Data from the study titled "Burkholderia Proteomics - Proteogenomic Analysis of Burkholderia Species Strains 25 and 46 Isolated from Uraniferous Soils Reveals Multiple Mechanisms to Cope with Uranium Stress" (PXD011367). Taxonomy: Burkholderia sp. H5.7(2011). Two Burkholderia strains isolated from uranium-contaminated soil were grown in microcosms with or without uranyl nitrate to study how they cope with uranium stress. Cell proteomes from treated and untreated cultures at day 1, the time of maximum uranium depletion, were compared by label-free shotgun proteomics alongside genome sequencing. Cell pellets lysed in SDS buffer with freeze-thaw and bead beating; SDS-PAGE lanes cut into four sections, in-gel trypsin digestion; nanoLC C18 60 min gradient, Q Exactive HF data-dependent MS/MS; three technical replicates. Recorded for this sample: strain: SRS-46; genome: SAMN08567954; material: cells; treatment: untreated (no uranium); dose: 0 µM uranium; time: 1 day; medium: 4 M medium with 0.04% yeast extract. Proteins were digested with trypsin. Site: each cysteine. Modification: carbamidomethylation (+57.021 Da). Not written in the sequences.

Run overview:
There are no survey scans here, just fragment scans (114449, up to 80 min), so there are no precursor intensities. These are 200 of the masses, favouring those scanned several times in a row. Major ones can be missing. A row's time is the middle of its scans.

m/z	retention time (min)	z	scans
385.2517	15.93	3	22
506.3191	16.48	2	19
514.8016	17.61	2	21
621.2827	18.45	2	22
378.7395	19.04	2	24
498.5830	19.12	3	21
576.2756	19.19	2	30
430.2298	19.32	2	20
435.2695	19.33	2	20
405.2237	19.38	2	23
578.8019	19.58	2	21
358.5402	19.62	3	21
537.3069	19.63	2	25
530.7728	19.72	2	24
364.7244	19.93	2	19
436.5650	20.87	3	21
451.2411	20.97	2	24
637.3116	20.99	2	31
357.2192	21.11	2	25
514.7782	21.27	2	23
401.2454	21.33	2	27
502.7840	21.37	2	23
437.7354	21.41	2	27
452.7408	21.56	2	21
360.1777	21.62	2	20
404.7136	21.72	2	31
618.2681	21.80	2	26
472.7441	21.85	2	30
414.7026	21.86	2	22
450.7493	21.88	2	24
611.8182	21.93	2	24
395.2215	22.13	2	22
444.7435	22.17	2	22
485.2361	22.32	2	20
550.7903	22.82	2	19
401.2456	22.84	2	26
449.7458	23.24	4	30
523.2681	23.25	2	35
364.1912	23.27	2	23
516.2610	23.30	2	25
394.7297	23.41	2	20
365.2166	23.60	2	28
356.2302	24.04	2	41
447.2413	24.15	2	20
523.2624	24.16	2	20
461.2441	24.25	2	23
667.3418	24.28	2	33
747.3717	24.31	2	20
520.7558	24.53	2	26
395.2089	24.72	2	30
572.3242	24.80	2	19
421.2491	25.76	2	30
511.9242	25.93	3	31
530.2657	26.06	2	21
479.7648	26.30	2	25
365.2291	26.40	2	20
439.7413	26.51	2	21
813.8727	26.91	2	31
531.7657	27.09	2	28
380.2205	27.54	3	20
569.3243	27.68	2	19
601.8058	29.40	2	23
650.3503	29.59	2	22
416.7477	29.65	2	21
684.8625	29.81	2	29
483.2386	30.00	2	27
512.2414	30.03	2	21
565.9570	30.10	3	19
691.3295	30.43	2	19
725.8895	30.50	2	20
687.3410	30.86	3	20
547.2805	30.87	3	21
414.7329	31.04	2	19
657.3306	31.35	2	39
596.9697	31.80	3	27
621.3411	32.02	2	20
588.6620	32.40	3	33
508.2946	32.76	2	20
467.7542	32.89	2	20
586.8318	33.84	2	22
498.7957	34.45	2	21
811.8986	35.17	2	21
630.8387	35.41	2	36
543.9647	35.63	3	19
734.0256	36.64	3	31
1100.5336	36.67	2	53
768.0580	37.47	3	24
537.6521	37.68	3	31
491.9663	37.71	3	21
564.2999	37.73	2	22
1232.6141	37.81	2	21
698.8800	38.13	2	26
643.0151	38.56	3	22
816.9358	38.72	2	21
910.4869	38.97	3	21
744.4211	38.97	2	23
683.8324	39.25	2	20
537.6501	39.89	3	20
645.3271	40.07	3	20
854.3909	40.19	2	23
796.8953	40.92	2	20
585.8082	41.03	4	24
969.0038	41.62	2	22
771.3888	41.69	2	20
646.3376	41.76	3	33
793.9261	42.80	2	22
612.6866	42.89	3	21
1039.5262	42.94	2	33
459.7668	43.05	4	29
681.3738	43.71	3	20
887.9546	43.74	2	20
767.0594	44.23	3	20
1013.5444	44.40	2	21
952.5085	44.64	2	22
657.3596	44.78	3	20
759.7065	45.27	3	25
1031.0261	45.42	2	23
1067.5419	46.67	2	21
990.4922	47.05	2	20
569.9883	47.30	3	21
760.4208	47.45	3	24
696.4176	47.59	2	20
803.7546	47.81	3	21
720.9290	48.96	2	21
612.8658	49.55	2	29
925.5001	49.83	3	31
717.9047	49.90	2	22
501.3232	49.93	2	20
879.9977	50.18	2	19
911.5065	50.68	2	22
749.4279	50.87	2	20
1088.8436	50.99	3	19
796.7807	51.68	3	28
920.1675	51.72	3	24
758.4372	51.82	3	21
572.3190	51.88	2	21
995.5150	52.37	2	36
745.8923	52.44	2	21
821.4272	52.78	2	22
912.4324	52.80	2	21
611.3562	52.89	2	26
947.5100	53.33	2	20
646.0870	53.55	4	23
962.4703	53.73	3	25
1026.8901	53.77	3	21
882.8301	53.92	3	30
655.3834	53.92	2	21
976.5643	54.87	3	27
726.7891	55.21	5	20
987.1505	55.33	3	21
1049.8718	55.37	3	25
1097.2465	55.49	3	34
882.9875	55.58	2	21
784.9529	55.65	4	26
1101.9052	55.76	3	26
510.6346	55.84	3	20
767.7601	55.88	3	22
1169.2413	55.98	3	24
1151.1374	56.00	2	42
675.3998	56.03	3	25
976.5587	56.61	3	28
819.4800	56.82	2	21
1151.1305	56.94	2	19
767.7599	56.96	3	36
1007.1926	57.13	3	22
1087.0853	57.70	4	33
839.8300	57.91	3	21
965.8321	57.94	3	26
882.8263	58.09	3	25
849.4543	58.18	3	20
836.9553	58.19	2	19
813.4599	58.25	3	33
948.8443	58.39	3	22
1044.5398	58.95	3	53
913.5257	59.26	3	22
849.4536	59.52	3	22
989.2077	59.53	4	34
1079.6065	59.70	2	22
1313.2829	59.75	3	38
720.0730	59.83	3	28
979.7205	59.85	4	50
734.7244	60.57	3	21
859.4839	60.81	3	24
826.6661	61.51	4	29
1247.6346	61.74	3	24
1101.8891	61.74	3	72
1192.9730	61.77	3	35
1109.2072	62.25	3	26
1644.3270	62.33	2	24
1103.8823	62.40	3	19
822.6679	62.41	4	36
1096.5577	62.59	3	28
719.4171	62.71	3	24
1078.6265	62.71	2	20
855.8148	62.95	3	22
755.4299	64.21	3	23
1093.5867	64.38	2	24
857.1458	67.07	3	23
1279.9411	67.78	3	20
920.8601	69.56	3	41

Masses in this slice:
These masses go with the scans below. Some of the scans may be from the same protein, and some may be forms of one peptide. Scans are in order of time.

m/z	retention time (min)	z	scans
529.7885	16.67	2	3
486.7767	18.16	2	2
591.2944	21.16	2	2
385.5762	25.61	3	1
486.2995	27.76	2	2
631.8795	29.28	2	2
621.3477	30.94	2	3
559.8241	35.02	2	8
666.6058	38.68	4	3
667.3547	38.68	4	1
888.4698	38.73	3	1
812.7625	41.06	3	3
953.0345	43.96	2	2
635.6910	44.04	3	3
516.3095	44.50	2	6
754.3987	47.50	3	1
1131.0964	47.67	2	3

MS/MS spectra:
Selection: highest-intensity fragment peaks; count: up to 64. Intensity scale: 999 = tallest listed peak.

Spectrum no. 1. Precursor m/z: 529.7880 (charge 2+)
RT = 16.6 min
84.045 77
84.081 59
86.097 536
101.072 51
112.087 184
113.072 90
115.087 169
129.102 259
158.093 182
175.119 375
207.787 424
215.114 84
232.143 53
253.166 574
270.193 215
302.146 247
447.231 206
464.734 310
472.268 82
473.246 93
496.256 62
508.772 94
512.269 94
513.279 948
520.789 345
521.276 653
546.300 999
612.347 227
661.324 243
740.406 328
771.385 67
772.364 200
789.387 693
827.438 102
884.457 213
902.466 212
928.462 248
Possible peptides: {"LRQDVQSGR": "99%"}
Peaks accounted for: 546.30 is y5; 513.28 is b4; 789.39 is y7; 521.28 is p-NH3++; 253.17 is b2-NH3; 86.10 is Imm-L/I; 175.12 is y1; 520.79 is p-H2O++; 740.41 is b6; 464.73 is y8-NH3++; 928.46 is y8-NH3; 302.15 is y3-NH3; 661.32 is y6; 612.35 is b5; 270.19 is b2; 884.46 is b8; 447.23 is y4; 772.36 is y7-NH3; 112.09 is Imm-R-NH3; 158.09 is y1-NH3; 827.44 is b7; 473.25 is y8++; 215.11 is y2-NH3; 84.05 is Imm-Q-NH3; 496.26 is b4-NH3; 232.14 is y2; 101.07 is Imm-Q

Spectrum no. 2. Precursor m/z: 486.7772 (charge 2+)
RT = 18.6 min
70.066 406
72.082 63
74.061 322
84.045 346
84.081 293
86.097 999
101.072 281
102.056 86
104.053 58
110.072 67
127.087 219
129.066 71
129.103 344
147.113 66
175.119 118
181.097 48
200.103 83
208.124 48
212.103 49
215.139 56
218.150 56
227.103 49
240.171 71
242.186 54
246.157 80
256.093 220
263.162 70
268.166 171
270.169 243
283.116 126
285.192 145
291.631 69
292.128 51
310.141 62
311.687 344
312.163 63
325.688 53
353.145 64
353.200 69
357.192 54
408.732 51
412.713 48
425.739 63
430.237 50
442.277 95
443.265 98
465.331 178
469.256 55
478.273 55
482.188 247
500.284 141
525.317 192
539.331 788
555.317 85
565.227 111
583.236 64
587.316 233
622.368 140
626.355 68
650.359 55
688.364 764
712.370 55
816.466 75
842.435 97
Possible peptides: {"LK(carb)TSGPGAAK": "80%", "(carb)-LKTSGPGAAK": "5%", "(carb)-IKTSGPGAAK": "5%"}
Peaks accounted for (best match): 86.10 is Imm-L/I; 688.36 is y8; 70.07 is Imm-P; 129.10 is y1-H2O; 74.06 is Imm-T; 84.08 is Imm-K-NH3; 587.32 is y7; 268.17 is b2-NH3; 285.19 is b2; 500.28 is y6; 443.27 is y5; 842.44 is y9-NH3; 200.10 is internal GAA; 147.11 is y1; 218.15 is y2; 430.24 is y9++; 212.10 is internal GPG

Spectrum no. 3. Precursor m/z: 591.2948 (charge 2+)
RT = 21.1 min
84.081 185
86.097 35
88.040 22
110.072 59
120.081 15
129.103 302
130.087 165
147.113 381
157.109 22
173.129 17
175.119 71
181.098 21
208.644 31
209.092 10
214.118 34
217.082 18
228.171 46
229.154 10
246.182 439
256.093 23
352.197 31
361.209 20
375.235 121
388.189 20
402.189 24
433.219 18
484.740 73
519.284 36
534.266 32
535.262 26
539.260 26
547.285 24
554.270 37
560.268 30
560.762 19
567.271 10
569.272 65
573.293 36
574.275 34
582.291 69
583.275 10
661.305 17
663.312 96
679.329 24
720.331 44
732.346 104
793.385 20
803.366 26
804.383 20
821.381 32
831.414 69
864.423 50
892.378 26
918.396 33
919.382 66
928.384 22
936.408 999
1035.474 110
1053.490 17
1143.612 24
Possible peptides: {"REFTEGTDVK": "99%"}
Peaks accounted for: 936.41 is b8; 246.18 is y2; 147.11 is y1; 129.10 is y1-H2O; 84.08 is Imm-K-NH3; 130.09 is y1-NH3; 1035.47 is b9; 732.35 is y7-NH3; 663.31 is b5; 582.29 is p-H2O++; 919.38 is b8-NH3; 228.17 is y2-H2O; 720.33 is b6; 519.28 is y5; 918.40 is b8-H2O; 821.38 is b7; 534.27 is b4; 803.37 is b7-H2O; 402.19 is b7-H2O++; 88.04 is Imm-D; 793.39 is a7; 361.21 is y3; 217.08 is internal TD; 433.22 is b3; 120.08 is Imm-F; 229.15 is y2-NH3

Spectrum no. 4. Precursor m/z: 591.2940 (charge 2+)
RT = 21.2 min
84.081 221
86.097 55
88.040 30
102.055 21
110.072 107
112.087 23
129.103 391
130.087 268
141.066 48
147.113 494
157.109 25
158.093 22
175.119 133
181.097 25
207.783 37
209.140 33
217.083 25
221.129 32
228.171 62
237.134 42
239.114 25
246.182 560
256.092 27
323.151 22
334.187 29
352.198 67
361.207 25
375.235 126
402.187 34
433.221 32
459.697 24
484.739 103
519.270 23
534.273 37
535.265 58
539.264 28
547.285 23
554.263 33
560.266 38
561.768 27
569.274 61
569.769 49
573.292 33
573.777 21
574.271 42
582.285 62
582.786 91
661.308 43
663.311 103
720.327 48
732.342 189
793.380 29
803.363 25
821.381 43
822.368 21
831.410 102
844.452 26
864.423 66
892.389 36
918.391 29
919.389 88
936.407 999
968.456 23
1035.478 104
The same precursor as scan 3 and at about the same time. Shared peaks include that scan's b5, b6, b7, b8, b9, y1, y2 and y3.
Possible peptides: {"REFTEGTDVK": "99%"}
Peaks accounted for: 936.41 is b8; 246.18 is y2; 147.11 is y1; 129.10 is y1-H2O; 130.09 is y1-NH3; 84.08 is Imm-K-NH3; 732.34 is y7-NH3; 1035.48 is b9; 663.31 is b5; 582.79 is p-NH3++; 919.39 is b8-NH3; 228.17 is y2-H2O; 582.29 is p-H2O++; 720.33 is b6; 821.38 is b7; 534.27 is b4; 402.19 is b7-H2O++; 433.22 is b3; 88.04 is Imm-D; 918.39 is b8-H2O; 793.38 is a7; 217.08 is internal TD; 803.36 is b7-H2O; 361.21 is y3; 459.70 is b8-H2O++; 112.09 is Imm-R-NH3; 323.15 is b5-H2O++; 102.06 is Imm-E

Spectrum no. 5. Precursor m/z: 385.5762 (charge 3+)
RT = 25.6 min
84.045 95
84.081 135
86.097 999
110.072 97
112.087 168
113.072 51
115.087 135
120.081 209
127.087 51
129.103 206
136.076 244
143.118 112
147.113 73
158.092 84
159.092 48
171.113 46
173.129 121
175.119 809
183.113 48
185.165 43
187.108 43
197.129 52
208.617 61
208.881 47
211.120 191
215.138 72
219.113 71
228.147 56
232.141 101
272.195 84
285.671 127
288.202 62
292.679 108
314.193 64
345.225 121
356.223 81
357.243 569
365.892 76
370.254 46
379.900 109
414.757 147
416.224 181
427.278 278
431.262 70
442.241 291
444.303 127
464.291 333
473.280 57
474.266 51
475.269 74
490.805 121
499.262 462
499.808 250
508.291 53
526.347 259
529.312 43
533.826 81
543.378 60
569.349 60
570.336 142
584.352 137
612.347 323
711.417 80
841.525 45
Possible peptides: {"ARVDGIVLRR": "99%"}
Peaks accounted for: 86.10 is Imm-L/I; 175.12 is y1; 357.24 is y6++; 499.26 is b5; 464.29 is y8++; 612.35 is b6; 442.24 is b4; 427.28 is y3-NH3; 526.35 is y4-NH3; 211.12 is b2-NH3; 112.09 is Imm-R-NH3; 414.76 is y7++; 584.35 is a6; 444.30 is y3; 490.81 is b9++; 143.12 is internal GI-CO; 379.90 is p-NH3+++; 158.09 is y1-NH3; 533.83 is y9-NH3++; 711.42 is b7; 314.19 is y2-NH3; 543.38 is y4; 228.15 is b2; 171.11 is internal GI

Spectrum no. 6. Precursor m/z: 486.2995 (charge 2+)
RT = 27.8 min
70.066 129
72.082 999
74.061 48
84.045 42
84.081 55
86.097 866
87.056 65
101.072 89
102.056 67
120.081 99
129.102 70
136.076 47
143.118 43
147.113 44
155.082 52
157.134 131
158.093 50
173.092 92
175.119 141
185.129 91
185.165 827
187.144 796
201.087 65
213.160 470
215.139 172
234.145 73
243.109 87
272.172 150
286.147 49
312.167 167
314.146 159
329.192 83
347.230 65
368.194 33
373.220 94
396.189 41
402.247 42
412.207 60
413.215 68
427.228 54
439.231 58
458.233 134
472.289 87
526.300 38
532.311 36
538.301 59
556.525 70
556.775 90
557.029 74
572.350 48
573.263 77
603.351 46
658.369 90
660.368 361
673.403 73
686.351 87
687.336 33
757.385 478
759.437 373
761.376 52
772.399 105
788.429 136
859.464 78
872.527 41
Possible peptides: {"VLVGANAISK": "99%"}
Peaks accounted for: 72.08 is Imm-V; 86.10 is Imm-L/I; 185.17 is a2; 213.16 is b2; 759.44 is y8; 660.37 is y7; 314.15 is internal GANA; 157.13 is internal AI-CO; 185.13 is internal AI; 243.11 is internal GAN; 234.15 is y2; 129.10 is y1-H2O; 347.23 is y3; 87.06 is Imm-N; 84.08 is Imm-K-NH3; 603.35 is y6; 147.11 is y1; 872.53 is y9; 532.31 is y5

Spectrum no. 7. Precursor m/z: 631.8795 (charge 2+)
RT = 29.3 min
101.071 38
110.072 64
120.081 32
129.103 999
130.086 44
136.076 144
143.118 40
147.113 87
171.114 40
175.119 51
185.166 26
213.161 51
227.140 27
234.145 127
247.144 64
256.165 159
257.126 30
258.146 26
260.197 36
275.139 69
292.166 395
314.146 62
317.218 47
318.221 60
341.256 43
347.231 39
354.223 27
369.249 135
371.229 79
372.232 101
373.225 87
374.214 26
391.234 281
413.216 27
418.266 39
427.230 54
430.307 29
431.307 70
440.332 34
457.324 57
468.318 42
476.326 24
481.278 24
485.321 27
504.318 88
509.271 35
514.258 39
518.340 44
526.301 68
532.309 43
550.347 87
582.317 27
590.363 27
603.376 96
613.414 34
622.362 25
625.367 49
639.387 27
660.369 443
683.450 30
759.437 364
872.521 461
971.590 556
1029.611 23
Relative to scan 6, this peptide measures about 291.16 Da heavier. The peaks in common include scan 6's y1, y2, y3, y5, y7, y8 and y9. Moved by the same mass: scan 6's b2 to 504.32 (b4 here).
Possible peptides: {"YKVLVGANAISK": "99%"}
Peaks accounted for: 129.10 is y1-H2O; 971.59 is y10; 872.52 is y9; 660.37 is y7; 292.17 is b2; 759.44 is y8; 391.23 is b3; 136.08 is Imm-Y; 369.25 is internal VLVG; 234.15 is y2; 504.32 is b4; 373.23 is b3-H2O; 147.11 is y1; 550.35 is y11++; 275.14 is b2-NH3; 314.15 is internal GANA; 213.16 is internal VL; 130.09 is y1-NH3; 532.31 is y5; 341.26 is internal KVL; 347.23 is y3; 418.27 is y4; 257.13 is internal ANA; 185.17 is internal VL-CO; 476.33 is a4; 1029.61 is b10

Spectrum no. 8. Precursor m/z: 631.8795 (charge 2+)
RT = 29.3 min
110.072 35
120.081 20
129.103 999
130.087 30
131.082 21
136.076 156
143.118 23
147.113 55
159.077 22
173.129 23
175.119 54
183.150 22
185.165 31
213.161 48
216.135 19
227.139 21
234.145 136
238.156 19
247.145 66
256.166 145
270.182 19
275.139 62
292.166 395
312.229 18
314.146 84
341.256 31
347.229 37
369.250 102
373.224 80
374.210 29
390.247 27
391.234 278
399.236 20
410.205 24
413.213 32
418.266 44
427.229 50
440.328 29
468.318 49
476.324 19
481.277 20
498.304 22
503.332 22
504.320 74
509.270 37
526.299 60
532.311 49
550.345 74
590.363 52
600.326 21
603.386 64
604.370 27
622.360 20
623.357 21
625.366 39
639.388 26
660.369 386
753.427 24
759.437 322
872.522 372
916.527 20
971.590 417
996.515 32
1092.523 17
The same precursor as scan 7 and at about the same time. Recurring here: that scan's y3, y4, y5, y7, y8, y9, y10 and y11++.
Possible peptides: {"YKVLVGANAISK": "99%"}
Peaks accounted for: 129.10 is y1-H2O; 971.59 is y10; 292.17 is b2; 660.37 is y7; 872.52 is y9; 759.44 is y8; 391.23 is b3; 136.08 is Imm-Y; 234.15 is y2; 369.25 is internal VLVG; 314.15 is internal GANA; 373.22 is b3-H2O; 550.35 is y11++; 504.32 is b4; 603.39 is b5; 275.14 is b2-NH3; 147.11 is y1; 532.31 is y5; 213.16 is internal VL; 418.27 is y4; 347.23 is y3; 341.26 is internal KVL; 185.17 is internal VL-CO; 130.09 is y1-NH3; 374.21 is b3-NH3; 916.53 is b9; 270.18 is internal LVG; 476.32 is a4; 216.14 is y2-H2O; 312.23 is internal VLV

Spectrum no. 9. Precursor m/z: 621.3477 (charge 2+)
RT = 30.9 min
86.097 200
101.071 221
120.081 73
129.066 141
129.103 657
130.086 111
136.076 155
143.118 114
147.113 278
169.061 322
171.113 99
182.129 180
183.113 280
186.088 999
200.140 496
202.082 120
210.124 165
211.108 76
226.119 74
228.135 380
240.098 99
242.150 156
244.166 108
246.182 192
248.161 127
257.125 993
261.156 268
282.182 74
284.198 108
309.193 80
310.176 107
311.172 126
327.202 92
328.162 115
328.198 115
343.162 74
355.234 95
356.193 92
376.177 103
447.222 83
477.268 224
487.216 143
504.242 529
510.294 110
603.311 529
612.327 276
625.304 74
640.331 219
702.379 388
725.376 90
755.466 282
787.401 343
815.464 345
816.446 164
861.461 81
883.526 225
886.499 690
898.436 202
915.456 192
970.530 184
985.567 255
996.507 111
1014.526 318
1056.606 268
Possible peptides: {"GQAVALVVGADNK": "99%"}
Peaks accounted for: 186.09 is b2; 257.13 is b3; 886.50 is y9; 129.10 is y1-H2O; 603.31 is y6; 504.24 is y5; 702.38 is y7; 228.14 is internal VGA; 815.46 is y8; 169.06 is b2-NH3; 147.11 is y1; 1056.61 is y11; 261.16 is y2; 985.57 is y10; 101.07 is Imm-Q; 86.10 is Imm-L/I; 242.15 is internal AVA; 487.22 is y5-NH3; 129.07 is internal GA; 328.20 is a4; 143.12 is internal AV-CO; 130.09 is y1-NH3; 284.20 is internal VAL; 240.10 is b3-NH3; 171.11 is internal AV; 355.23 is internal AVAL; 327.20 is internal VVGA; 356.19 is b4; 447.22 is y4; 343.16 is internal VGAD

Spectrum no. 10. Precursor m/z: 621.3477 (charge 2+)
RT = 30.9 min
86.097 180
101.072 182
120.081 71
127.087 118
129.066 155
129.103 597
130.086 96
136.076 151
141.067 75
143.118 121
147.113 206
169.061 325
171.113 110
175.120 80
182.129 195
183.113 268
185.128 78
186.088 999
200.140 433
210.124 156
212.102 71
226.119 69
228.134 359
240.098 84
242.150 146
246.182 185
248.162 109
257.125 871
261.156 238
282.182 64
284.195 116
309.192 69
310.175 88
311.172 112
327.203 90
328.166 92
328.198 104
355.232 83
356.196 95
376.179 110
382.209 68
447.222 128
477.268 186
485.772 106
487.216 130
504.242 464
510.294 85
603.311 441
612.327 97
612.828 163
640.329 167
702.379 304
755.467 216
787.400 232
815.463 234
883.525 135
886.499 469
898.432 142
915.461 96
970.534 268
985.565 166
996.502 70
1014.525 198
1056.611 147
The same precursor as scan 9 and at about the same time. Shared peaks include that scan's y4, y5, y6, y7, y8, y9, y10 and y11.
Possible peptides: {"GQAVALVVGADNK": "99%"}
Peaks accounted for: 186.09 is b2; 257.13 is b3; 129.10 is y1-H2O; 886.50 is y9; 504.24 is y5; 603.31 is y6; 228.13 is internal VGA; 169.06 is b2-NH3; 702.38 is y7; 261.16 is y2; 815.46 is y8; 147.11 is y1; 101.07 is Imm-Q; 86.10 is Imm-L/I; 985.57 is y10; 612.83 is p-NH3++; 129.07 is internal GA; 1056.61 is y11; 242.15 is internal AVA; 487.22 is y5-NH3; 447.22 is y4; 143.12 is internal AV-CO; 284.20 is internal VAL; 171.11 is internal AV; 376.18 is y3; 328.20 is a4; 130.09 is y1-NH3; 356.20 is b4; 327.20 is internal VVGA; 240.10 is b3-NH3; 355.23 is internal AVAL; 185.13 is internal AL

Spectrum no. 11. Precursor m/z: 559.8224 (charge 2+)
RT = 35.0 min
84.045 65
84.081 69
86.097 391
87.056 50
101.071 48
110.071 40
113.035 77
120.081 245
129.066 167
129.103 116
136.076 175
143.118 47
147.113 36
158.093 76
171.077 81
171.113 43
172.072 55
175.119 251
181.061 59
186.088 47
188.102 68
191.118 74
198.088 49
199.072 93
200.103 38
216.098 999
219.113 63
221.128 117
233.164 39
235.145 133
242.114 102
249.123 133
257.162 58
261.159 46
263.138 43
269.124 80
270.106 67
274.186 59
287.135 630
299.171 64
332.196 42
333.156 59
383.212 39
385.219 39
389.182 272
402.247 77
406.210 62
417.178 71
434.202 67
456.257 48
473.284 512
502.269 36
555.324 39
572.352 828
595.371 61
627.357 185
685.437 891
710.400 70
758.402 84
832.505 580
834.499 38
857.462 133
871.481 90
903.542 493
Possible peptides: {"TNAFLVAQVR": "99%"}
Peaks accounted for: 216.10 is b2; 685.44 is y6; 572.35 is y5; 287.14 is b3; 832.51 is y7; 473.28 is y4; 903.54 is y8; 86.10 is Imm-L/I; 175.12 is y1; 120.08 is Imm-F; 199.07 is b2-NH3; 269.12 is b3-H2O; 402.25 is y3; 158.09 is y1-NH3; 191.12 is internal AF-CO; 417.18 is b4-NH3; 188.10 is a2; 270.11 is b3-NH3; 434.20 is b4; 84.05 is Imm-Q-NH3; 299.17 is internal VAQ; 219.11 is internal AF; 406.21 is a4; 274.19 is y2; 333.16 is internal NAF; 257.16 is y2-NH3; 87.06 is Imm-N; 198.09 is b2-H2O; 456.26 is y4-NH3; 101.07 is Imm-Q; 186.09 is internal NA; 143.12 is internal VA-CO; 261.16 is internal FL; 171.11 is internal VA; 332.20 is internal AFL; 233.16 is internal FL-CO; 555.32 is y5-NH3; 385.22 is y3-NH3; 200.10 is internal AQ

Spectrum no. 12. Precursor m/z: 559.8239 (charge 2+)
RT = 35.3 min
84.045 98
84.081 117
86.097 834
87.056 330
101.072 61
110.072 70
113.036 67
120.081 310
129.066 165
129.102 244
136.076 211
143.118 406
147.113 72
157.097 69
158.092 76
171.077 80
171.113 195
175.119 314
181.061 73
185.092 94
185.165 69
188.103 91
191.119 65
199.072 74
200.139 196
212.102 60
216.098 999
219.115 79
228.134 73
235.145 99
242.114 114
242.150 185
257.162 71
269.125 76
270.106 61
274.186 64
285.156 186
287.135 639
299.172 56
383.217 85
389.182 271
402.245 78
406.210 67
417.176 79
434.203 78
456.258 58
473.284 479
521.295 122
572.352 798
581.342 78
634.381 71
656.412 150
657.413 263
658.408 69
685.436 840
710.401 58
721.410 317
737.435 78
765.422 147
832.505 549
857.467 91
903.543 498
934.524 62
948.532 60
The same precursor as scan 11 and at about the same time. Recurring here: that scan's y1, y2, y3, y4, y5, y6, y7 and y8.
Possible peptides: {"TNAFLVAQVR": "99%"}
Peaks accounted for: 216.10 is b2; 685.44 is y6; 86.10 is Imm-L/I; 572.35 is y5; 287.14 is b3; 832.51 is y7; 903.54 is y8; 473.28 is y4; 143.12 is internal VA-CO; 87.06 is Imm-N; 175.12 is y1; 120.08 is Imm-F; 200.14 is internal QV-CO; 171.11 is internal VA; 84.05 is Imm-Q-NH3; 188.10 is a2; 417.18 is b4-NH3; 219.12 is internal AF; 434.20 is b4; 402.25 is y3; 158.09 is y1-NH3; 269.13 is b3-H2O; 199.07 is b2-NH3; 228.13 is internal QV; 257.16 is y2-NH3; 406.21 is a4; 191.12 is internal AF-CO; 274.19 is y2; 270.11 is b3-NH3; 101.07 is Imm-Q; 456.26 is y4-NH3; 299.17 is internal VAQ

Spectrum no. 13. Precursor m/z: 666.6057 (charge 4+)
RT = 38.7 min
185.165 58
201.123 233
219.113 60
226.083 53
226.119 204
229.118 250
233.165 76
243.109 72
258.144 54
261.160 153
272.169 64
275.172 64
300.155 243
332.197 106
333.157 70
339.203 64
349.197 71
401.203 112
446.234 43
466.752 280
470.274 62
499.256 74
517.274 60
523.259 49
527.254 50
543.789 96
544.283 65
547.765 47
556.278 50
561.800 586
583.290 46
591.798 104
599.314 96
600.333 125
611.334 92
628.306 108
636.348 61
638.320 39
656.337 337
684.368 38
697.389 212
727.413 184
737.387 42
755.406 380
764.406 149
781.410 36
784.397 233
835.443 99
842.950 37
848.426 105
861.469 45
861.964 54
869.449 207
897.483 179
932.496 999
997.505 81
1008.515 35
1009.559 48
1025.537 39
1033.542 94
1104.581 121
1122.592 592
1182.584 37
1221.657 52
Possible peptides: {"ARIEQGVNENAFLVPQIGVTHDQK": "99%"}
Peaks accounted for: 1122.59 is y10; 561.80 is y10++; 784.40 is y7; 897.48 is y8; 1104.58 is y10-H2O; 628.31 is y5; 332.20 is internal AFL; 591.80 is b11++; 599.31 is y16+++; 1033.54 is y19++; 611.33 is y11++; 997.51 is b9; 499.26 is b9++; 333.16 is internal NAF; 275.17 is y2; 339.20 is internal PQI; 470.27 is b4; 258.14 is y2-NH3; 1221.66 is y11; 527.25 is y4; 556.28 is b10++; 1009.56 is b19-H2O++; 547.77 is b10-NH3++; 583.29 is b11-NH3++; 737.39 is b7-NH3; 638.32 is b6-NH3; 1025.54 is y9; 1182.58 is b11; 1008.52 is y9-NH3
Further peaks fit a co-eluting peptide: DLATPAGALANYR, charge 2, m/z 666.85; its peaks: 229.12 is b2; 300.16 is b3; 401.20 is b4; 636.35 is y5; 764.41 is y7; 835.44 is y8; 932.50 is y9

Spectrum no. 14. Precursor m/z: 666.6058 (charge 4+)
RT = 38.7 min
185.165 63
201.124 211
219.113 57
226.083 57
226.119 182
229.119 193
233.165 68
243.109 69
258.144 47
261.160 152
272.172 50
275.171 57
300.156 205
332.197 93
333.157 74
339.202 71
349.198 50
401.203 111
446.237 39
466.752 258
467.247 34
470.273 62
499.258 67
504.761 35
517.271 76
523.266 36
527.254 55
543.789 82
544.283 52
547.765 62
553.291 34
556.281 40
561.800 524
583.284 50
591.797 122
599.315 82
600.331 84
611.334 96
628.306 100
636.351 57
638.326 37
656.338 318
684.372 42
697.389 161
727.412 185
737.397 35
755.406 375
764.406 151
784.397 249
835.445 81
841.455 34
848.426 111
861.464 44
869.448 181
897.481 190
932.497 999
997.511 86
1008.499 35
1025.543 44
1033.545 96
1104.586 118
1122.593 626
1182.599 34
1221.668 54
The same precursor as scan 13 and at about the same time. Recurring here: scan 13's y8, y9, y10, y10++, y11, y11++, y16+++ and y19++.
Possible peptides: {"ARIEQGVNENAFLVPQIGVTHDQK": "99%"}
Peaks accounted for: 1122.59 is y10; 561.80 is y10++; 656.34 is b12-H2O++; 784.40 is y7; 201.12 is internal VT; 897.48 is y8; 226.12 is internal PQ; 261.16 is internal FL; 591.80 is b11++; 1104.59 is y10-H2O; 628.31 is y5; 611.33 is y11++; 1033.55 is y19++; 332.20 is internal AFL; 997.51 is b9; 599.32 is y16+++; 333.16 is internal NAF; 339.20 is internal PQI; 233.17 is internal FL-CO; 499.26 is b9++; 470.27 is b4; 547.77 is b10-NH3++; 219.11 is internal AF; 275.17 is y2; 527.25 is y4; 1221.67 is y11; 583.28 is b11-NH3++; 258.14 is y2-NH3; 1025.54 is y9; 556.28 is b10++; 446.24 is internal NAFL; 638.33 is b6-NH3; 1008.50 is y9-NH3; 737.40 is b7-NH3; 504.76 is y9-NH3++; 553.29 is y10-NH3++; 1182.60 is b11
Further peaks fit a co-eluting peptide: DLATPAGALANYR, charge 2, m/z 666.85; its peaks: 229.12 is b2; 300.16 is b3; 401.20 is b4; 523.27 is y4; 636.35 is y5; 764.41 is y7; 835.45 is y8; 932.50 is y9

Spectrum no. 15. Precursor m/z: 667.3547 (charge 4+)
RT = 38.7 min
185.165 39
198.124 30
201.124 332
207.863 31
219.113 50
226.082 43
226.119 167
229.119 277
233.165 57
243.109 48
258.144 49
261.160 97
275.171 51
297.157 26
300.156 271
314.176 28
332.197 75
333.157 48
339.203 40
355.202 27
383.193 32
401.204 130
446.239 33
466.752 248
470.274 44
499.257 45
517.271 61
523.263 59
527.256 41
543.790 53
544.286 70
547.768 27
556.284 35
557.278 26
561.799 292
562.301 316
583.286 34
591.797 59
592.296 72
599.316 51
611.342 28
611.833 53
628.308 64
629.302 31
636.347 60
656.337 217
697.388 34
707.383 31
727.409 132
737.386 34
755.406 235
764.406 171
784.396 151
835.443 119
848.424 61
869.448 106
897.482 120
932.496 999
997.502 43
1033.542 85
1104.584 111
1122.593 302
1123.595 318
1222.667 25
Possible peptides: {"ARIEEGVNENAFLVPQIGVTHDQK via the M+2 peak": "99%"}
Peaks accounted for: 932.50 is b17-NH3++; 201.12 is internal VT; 1123.60 is y10 isotope; 562.30 is y10++ isotope; 1122.59 is y10; 561.80 is y10++; 755.41 is b7; 656.34 is b6; 226.12 is internal PQ; 784.40 is y7; 727.41 is a7; 897.48 is y8; 1104.58 is y10-H2O; 869.45 is b8; 261.16 is internal FL; 1033.54 is y19++; 332.20 is internal AFL; 592.30 is b11++; 628.31 is y5; 233.17 is internal FL-CO; 275.17 is y2; 599.32 is b5; 219.11 is internal AF; 258.14 is y2-NH3; 333.16 is internal NAF; 470.27 is b4; 527.26 is y4; 339.20 is internal PQI; 737.39 is b7-H2O; 583.29 is b11-H2O++; 446.24 is internal NAFL; 198.12 is internal PQ-CO; 611.34 is y11++; 547.77 is b10-H2O++

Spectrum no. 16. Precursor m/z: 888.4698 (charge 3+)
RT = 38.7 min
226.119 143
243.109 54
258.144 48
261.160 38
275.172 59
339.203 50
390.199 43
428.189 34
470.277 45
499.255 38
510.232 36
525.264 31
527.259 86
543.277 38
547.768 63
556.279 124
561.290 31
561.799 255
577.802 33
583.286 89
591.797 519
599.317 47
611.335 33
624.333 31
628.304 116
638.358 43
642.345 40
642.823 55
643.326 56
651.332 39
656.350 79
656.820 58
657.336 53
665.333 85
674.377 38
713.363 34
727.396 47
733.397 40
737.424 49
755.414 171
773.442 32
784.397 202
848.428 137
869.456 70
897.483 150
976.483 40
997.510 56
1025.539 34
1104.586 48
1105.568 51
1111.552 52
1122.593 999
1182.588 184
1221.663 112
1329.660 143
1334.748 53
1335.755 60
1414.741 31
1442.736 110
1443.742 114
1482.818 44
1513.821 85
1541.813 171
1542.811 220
The same neutral mass as scan 13, at another charge and at about the same time. Shared peaks include scan 13's y5, y7, y8, y9, y10, y10++, y11 and y11++.
Possible peptides: {"ARIEQGVNENAFLVPQIGVTHDQK": "99%"}
Peaks accounted for: 1122.59 is y10; 591.80 is b11++; 561.80 is y10++; 1542.81 is b14 isotope; 784.40 is y7; 1182.59 is b11; 1541.81 is b14; 897.48 is y8; 226.12 is internal PQ; 1329.66 is b12; 556.28 is b10++; 628.30 is y5; 1443.74 is b13 isotope; 1221.66 is y11; 1442.74 is b13; 583.29 is b11-NH3++; 527.26 is y4; 665.33 is b12++; 1513.82 is a14; 547.77 is b10-NH3++; 1335.76 is y12 isotope; 275.17 is y2; 656.82 is b12-NH3++; 997.51 is b9; 1334.75 is y12; 1111.55 is b10; 1105.57 is y10-NH3; 339.20 is internal PQI; 1104.59 is y10-H2O; 258.14 is y2-NH3; 470.28 is b4; 390.20 is y3; 261.16 is internal FL; 499.26 is b9++; 510.23 is y4-NH3; 713.36 is b13-NH3++; 1025.54 is y9; 611.34 is y11++; 1414.74 is a13

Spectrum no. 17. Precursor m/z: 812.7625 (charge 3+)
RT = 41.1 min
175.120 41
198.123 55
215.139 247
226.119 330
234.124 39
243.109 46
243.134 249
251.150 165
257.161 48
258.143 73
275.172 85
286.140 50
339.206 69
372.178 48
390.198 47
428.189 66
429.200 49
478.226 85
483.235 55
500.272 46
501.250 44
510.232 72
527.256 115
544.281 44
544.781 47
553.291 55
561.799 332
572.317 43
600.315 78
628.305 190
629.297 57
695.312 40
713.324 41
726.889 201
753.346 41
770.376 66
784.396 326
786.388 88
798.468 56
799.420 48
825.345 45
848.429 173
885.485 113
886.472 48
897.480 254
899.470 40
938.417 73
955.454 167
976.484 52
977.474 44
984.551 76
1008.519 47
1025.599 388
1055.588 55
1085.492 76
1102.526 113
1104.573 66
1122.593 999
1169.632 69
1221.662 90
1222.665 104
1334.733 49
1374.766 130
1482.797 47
Against scan 16, the neutral mass is about 227.12 Da lighter. Recurring here: scan 16's y4, y5, y7, y8, y10, y10++, y11 and y12. Shifted by that mass: that scan's b9 to 770.38 (b7 here), b11 to 955.45 (b9 here), b12 to 1102.53 (b10 here).
Possible peptides: {"IEQGVNENAFLVPQIGVTHDQK": "99%"}
Peaks accounted for: 1122.59 is y10; 561.80 is y10++; 226.12 is internal PQ; 784.40 is y7; 897.48 is y8; 243.13 is b2; 215.14 is a2; 628.31 is y5; 955.45 is b9; 527.26 is y4; 1102.53 is b10; 1222.67 is y11 isotope; 1221.66 is y11; 275.17 is y2; 1085.49 is b10-NH3; 938.42 is b9-NH3; 258.14 is y2-NH3; 510.23 is y4-NH3; 339.21 is internal PQI; 770.38 is b7; 1104.57 is y10-H2O; 198.12 is internal PQ-CO; 553.29 is y10-NH3++; 1334.73 is y12; 257.16 is y2-H2O; 390.20 is y3; 1008.52 is y9-NH3; 753.35 is b7-NH3

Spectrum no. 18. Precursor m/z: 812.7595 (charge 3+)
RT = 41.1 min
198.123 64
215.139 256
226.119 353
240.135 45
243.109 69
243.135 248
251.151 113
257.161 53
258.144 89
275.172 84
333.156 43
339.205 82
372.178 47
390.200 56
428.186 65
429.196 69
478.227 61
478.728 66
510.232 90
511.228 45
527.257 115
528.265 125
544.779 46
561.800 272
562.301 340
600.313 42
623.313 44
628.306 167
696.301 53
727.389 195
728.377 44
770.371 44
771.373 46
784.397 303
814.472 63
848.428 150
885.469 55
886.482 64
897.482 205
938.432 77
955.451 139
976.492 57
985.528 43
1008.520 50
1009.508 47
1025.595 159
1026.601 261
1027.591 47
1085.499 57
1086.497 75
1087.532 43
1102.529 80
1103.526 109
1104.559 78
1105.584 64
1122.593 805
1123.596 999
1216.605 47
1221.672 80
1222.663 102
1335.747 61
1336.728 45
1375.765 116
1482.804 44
The same precursor as scan 17 and at about the same time. Shared peaks include that scan's y3, y4, y5, y7, y8, y10, y10++ and y11.
Possible peptides: {"IEQGVNENAFLVPQIGVTHDQK": "99%"}
Peaks accounted for: 1123.60 is y10 isotope; 1122.59 is y10; 226.12 is internal PQ; 562.30 is y10++ isotope; 784.40 is y7; 561.80 is y10++; 215.14 is a2; 243.14 is b2; 897.48 is y8; 628.31 is y5; 955.45 is b9; 527.26 is y4; 1103.53 is b10 isotope; 510.23 is y4-NH3; 258.14 is y2-NH3; 275.17 is y2; 339.21 is internal PQI; 1221.67 is y11; 1102.53 is b10; 938.43 is b9-NH3; 1086.50 is b10-NH3 isotope; 198.12 is internal PQ-CO; 1085.50 is b10-NH3; 390.20 is y3; 257.16 is y2-H2O; 1008.52 is y9-NH3; 623.31 is b6-H2O; 770.37 is b7; 333.16 is internal NAF

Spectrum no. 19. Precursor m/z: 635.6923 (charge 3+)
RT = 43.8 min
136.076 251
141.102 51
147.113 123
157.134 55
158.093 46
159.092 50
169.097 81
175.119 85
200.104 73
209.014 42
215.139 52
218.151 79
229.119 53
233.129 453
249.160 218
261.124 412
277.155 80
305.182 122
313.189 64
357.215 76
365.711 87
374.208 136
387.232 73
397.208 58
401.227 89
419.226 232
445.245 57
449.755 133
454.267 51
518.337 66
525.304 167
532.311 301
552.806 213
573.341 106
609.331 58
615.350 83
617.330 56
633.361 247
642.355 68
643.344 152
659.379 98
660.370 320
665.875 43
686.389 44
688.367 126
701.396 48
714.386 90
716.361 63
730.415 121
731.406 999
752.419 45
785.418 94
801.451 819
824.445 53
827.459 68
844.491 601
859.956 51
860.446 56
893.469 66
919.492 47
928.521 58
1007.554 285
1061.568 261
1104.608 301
Possible peptides: {"LYKIDPAPYIAQLNSAK": "50%", "LYKIDPAPYLAQLNSAK": "50%"}
The I/L forms fit the peaks equally well.
Peaks accounted for (best match): 731.41 is y7; 801.45 is b7; 844.49 is y8; 233.13 is internal PY-CO; 261.12 is internal PY; 660.37 is y6; 532.31 is y5; 1104.61 is y10; 1007.55 is y9; 1061.57 is b9; 136.08 is Imm-Y; 633.36 is b5; 419.23 is y4; 249.16 is a2; 552.81 is y10++; 643.34 is y6-NH3; 374.21 is internal PYI; 449.76 is b8++; 147.11 is y1; 305.18 is y3; 730.42 is b6; 714.39 is y7-NH3; 401.23 is b7++; 365.71 is b6++; 615.35 is b5-H2O; 169.10 is internal PA; 277.16 is b2; 218.15 is y2; 357.22 is internal KID; 200.10 is internal AQ; 642.36 is y6-H2O; 827.46 is y8-NH3; 518.34 is b4; 313.19 is internal IAQ; 397.21 is internal IDPA; 445.25 is internal APYI; 229.12 is internal ID; 141.10 is internal PA-CO; 454.27 is internal KIDP; 686.39 is internal PYIAQL

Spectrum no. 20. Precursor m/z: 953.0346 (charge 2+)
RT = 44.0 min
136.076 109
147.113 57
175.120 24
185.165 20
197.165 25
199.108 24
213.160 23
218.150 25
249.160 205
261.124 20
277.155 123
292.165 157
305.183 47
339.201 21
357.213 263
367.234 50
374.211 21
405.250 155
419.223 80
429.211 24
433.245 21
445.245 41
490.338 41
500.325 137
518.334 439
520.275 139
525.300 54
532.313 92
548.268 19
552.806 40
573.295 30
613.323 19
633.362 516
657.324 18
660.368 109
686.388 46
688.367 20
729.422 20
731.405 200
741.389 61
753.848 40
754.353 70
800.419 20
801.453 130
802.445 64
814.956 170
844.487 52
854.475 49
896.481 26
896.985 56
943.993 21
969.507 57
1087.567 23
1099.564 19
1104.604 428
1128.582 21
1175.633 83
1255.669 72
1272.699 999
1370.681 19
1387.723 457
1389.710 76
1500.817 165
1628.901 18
Possible peptides: {"LYKIDPAPYIAQLNSAK": "50%", "LYKIDPAPYLAQLNSAK": "50%"}
The I/L forms fit the peaks equally well.
Peaks accounted for (best match): 1272.70 is y12; 633.36 is b5; 1387.72 is y13; 518.33 is b4; 1104.60 is y10; 357.21 is internal KID; 249.16 is a2; 731.41 is y7; 814.96 is y15++; 1500.82 is y14; 292.17 is internal YK; 405.25 is b3; 520.28 is internal YKID; 500.33 is b4-H2O; 801.45 is b7; 277.16 is b2; 136.08 is Imm-Y; 660.37 is y6; 532.31 is y5; 1175.63 is y11; 419.22 is y4; 1255.67 is y12-NH3; 147.11 is y1; 844.49 is y8; 305.18 is y3; 686.39 is internal PYIAQL; 490.34 is a4; 445.25 is internal APYI; 552.81 is y10++; 896.48 is y16++; 218.15 is y2; 429.21 is internal PAPY; 1087.57 is y10-NH3; 261.12 is internal PY; 1370.68 is y13-NH3; 1628.90 is y15

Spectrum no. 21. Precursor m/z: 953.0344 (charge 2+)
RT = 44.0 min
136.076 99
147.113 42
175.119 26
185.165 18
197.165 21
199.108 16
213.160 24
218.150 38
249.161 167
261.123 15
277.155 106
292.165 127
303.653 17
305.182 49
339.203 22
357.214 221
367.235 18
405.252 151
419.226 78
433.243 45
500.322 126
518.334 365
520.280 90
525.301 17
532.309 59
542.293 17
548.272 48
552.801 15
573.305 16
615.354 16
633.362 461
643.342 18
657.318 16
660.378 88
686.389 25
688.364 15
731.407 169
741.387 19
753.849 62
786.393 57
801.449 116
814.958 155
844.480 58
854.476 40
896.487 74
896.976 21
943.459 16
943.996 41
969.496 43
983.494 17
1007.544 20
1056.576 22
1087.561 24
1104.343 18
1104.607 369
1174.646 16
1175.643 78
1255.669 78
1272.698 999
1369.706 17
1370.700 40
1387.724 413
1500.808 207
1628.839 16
Possible peptides: {"LYKIDPAPYIAQLNSAK": "50%", "LYKIDPAPYLAQLNSAK": "50%"}
The I/L forms fit the peaks equally well.
Peaks accounted for (best match): 1272.70 is y12; 633.36 is b5; 1387.72 is y13; 1104.61 is y10; 518.33 is b4; 357.21 is internal KID; 1500.81 is y14; 731.41 is y7; 249.16 is a2; 814.96 is y15++; 405.25 is b3; 292.17 is internal YK; 500.32 is b4-H2O; 801.45 is b7; 277.16 is b2; 136.08 is Imm-Y; 520.28 is internal YKID; 419.23 is y4; 1175.64 is y11; 1255.67 is y12-NH3; 896.49 is y16++; 532.31 is y5; 305.18 is y3; 147.11 is y1; 1370.70 is y13-NH3; 218.15 is y2; 686.39 is internal PYIAQL; 1007.54 is y9; 643.34 is y6-NH3; 1369.71 is y13-H2O; 1174.65 is b10; 615.35 is b5-H2O; 573.31 is internal PYIAQ; 261.12 is internal PY; 552.80 is y10++

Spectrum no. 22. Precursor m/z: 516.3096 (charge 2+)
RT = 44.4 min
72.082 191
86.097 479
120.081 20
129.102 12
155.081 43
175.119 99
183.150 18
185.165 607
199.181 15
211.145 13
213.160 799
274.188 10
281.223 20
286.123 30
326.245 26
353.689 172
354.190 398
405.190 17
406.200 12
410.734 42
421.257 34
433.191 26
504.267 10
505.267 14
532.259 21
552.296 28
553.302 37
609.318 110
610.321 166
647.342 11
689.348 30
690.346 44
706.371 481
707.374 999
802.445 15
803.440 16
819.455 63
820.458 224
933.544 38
Possible peptides: {"VLLPGMFVR": "99%"}
Peaks accounted for: 213.16 is b2; 185.17 is a2; 706.37 is y6; 86.10 is Imm-L/I; 72.08 is Imm-V; 353.69 is y6++; 609.32 is y5; 175.12 is y1; 819.46 is y7; 155.08 is internal PG; 421.26 is y3; 286.12 is internal PGM; 689.35 is y6-NH3; 552.30 is y4; 326.25 is b3; 433.19 is internal PGMF; 532.26 is internal PGMFV; 120.08 is Imm-F; 183.15 is internal LP-CO; 211.15 is internal LP; 274.19 is y2

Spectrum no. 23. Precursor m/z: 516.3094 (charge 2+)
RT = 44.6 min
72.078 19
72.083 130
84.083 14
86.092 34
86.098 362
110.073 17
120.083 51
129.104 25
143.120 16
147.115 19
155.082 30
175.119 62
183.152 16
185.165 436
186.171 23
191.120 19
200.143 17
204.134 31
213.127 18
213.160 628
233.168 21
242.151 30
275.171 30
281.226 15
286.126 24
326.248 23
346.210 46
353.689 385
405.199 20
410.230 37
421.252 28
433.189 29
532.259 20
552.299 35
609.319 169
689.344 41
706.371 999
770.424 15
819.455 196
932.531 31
The same precursor as scan 22 and at about the same time. Recurring here: scan 22's b2, y1, y3, y4, y5, y6, y6++ and y7.
Possible peptides: {"VLLPGMFVR": "99%"}
Peaks accounted for: 706.37 is y6; 213.16 is b2; 185.17 is a2; 353.69 is y6++; 86.10 is Imm-L/I; 819.46 is y7; 609.32 is y5; 72.08 is Imm-V; 175.12 is y1; 120.08 is Imm-F; 689.34 is y6-NH3; 410.23 is y7++; 552.30 is y4; 932.53 is y8; 155.08 is internal PG; 433.19 is internal PGMF; 421.25 is y3; 186.17 is a2 isotope; 532.26 is internal PGMFV

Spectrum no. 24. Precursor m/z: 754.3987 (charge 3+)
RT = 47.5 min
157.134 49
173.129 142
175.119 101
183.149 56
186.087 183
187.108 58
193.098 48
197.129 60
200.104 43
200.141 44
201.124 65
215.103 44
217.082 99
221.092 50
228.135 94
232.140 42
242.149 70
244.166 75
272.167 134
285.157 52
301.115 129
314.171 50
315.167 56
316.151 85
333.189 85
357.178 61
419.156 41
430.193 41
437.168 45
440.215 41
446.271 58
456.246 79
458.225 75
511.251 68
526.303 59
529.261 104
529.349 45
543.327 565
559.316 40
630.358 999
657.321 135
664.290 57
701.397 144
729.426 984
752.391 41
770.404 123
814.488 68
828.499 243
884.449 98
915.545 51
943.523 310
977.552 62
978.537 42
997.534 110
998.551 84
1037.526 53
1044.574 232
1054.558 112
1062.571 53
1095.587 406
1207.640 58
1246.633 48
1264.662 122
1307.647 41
Possible peptides: {"AAVDTAQINLGYTDVVSPITGR": "99%"}
Peaks accounted for: 630.36 is y6; 729.43 is y7; 543.33 is y5; 1095.59 is y21++; 943.52 is y9; 828.50 is y8; 1044.57 is y10; 657.32 is b7; 272.17 is y5++; 770.40 is b8; 1264.66 is y12; 1054.56 is b11; 997.53 is b10; 529.26 is b6; 175.12 is y1; 217.08 is internal DT; 884.45 is b9; 228.14 is internal IN; 333.19 is y3; 316.15 is internal VDT; 458.23 is b5; 242.15 is b3; 511.25 is b6-H2O; 357.18 is b4; 526.30 is y5-NH3; 187.11 is internal VS; 1207.64 is y11; 446.27 is y4; 1037.53 is b11-NH3; 285.16 is internal NLG; 221.09 is internal GY; 314.17 is internal DVV; 193.10 is internal GY-CO; 1246.63 is y12-H2O; 437.17 is internal GYTD; 200.14 is internal IN-CO; 215.10 is internal VD; 200.10 is internal AQ; 232.14 is y2; 440.22 is b5-H2O; 752.39 is b8-H2O

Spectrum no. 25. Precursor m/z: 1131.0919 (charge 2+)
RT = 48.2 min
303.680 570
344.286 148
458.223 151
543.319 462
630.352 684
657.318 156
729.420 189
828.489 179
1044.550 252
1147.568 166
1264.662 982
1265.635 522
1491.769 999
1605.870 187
The same neutral mass as scan 24, at another charge. Recurring here: that scan's b5, b7, y5, y6, y7, y8, y10 and y12.
Possible peptides: {"AAVDTAQINLGYTDVVSPITGR": "90%"}
Peaks accounted for: 1491.77 is y14; 1264.66 is y12; 630.35 is y6; 543.32 is y5; 1044.55 is y10; 729.42 is y7; 828.49 is y8; 657.32 is b7; 458.22 is b5

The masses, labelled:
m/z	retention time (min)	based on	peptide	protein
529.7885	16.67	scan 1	LRQDVQSGR	Efflux transporter periplasmic adaptor subunit (A0A1R1JDT9)
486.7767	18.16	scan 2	LK(carb)TSGPGAAK (site uncertain)	Efflux transporter periplasmic adaptor subunit (A0A1R1JDT9)
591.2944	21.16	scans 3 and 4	REFTEGTDVK	Efflux transporter periplasmic adaptor subunit (A0A1R1JDT9)
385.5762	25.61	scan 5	ARVDGIVLRR	Efflux transporter periplasmic adaptor subunit (A0A1R1JDT9)
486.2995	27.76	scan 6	VLVGANAISK	Efflux transporter periplasmic adaptor subunit (A0A1R1JDT9)
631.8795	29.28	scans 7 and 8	YKVLVGANAISK	Efflux transporter periplasmic adaptor subunit (A0A1R1JDT9)
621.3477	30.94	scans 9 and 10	GQAVALVVGADNK	Efflux transporter periplasmic adaptor subunit (A0A1R1JDT9)
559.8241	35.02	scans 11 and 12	TNAFLVAQVR	Efflux transporter periplasmic adaptor subunit (A0A1R1JDT9)
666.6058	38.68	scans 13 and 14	ARIEQGVNENAFLVPQIGVTHDQK	a variant or close relative of Efflux transporter periplasmic adaptor subunit (A0A1R1JDT9)
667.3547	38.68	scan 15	ARIEEGVNENAFLVPQIGVTHDQK via the M+2 peak	Efflux transporter periplasmic adaptor subunit (A0A1R1JDT9)
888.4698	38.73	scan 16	ARIEQGVNENAFLVPQIGVTHDQK	a variant or close relative of Efflux transporter periplasmic adaptor subunit (A0A1R1JDT9)
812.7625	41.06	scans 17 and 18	IEQGVNENAFLVPQIGVTHDQK	a variant or close relative of Efflux transporter periplasmic adaptor subunit (A0A1R1JDT9)
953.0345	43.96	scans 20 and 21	LYKIDPAPYIAQLNSAK (I or L uncertain)	Efflux transporter periplasmic adaptor subunit (A0A1R1JDT9)
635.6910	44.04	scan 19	LYKIDPAPYIAQLNSAK (I or L uncertain)	Efflux transporter periplasmic adaptor subunit (A0A1R1JDT9)
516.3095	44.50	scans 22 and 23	VLLPGMFVR	Efflux transporter periplasmic adaptor subunit (A0A1R1JDT9)
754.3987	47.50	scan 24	AAVDTAQINLGYTDVVSPITGR	Efflux transporter periplasmic adaptor subunit (A0A1R1JDT9)
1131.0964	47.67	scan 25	AAVDTAQINLGYTDVVSPITGR	Efflux transporter periplasmic adaptor subunit (A0A1R1JDT9)

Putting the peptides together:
- Scans 1, 2, 3, 4, 5, 6, 7, 8, 9, 10, 11, 12, 13, 14, 15, 16, 17, 18, 19, 20, 21, 22, 23, 24 and 25: 14 peptides of Efflux transporter periplasmic adaptor subunit (BW685_10655, A0A1R1JDT9, Burkholderia ubonensis) or of its close relatives.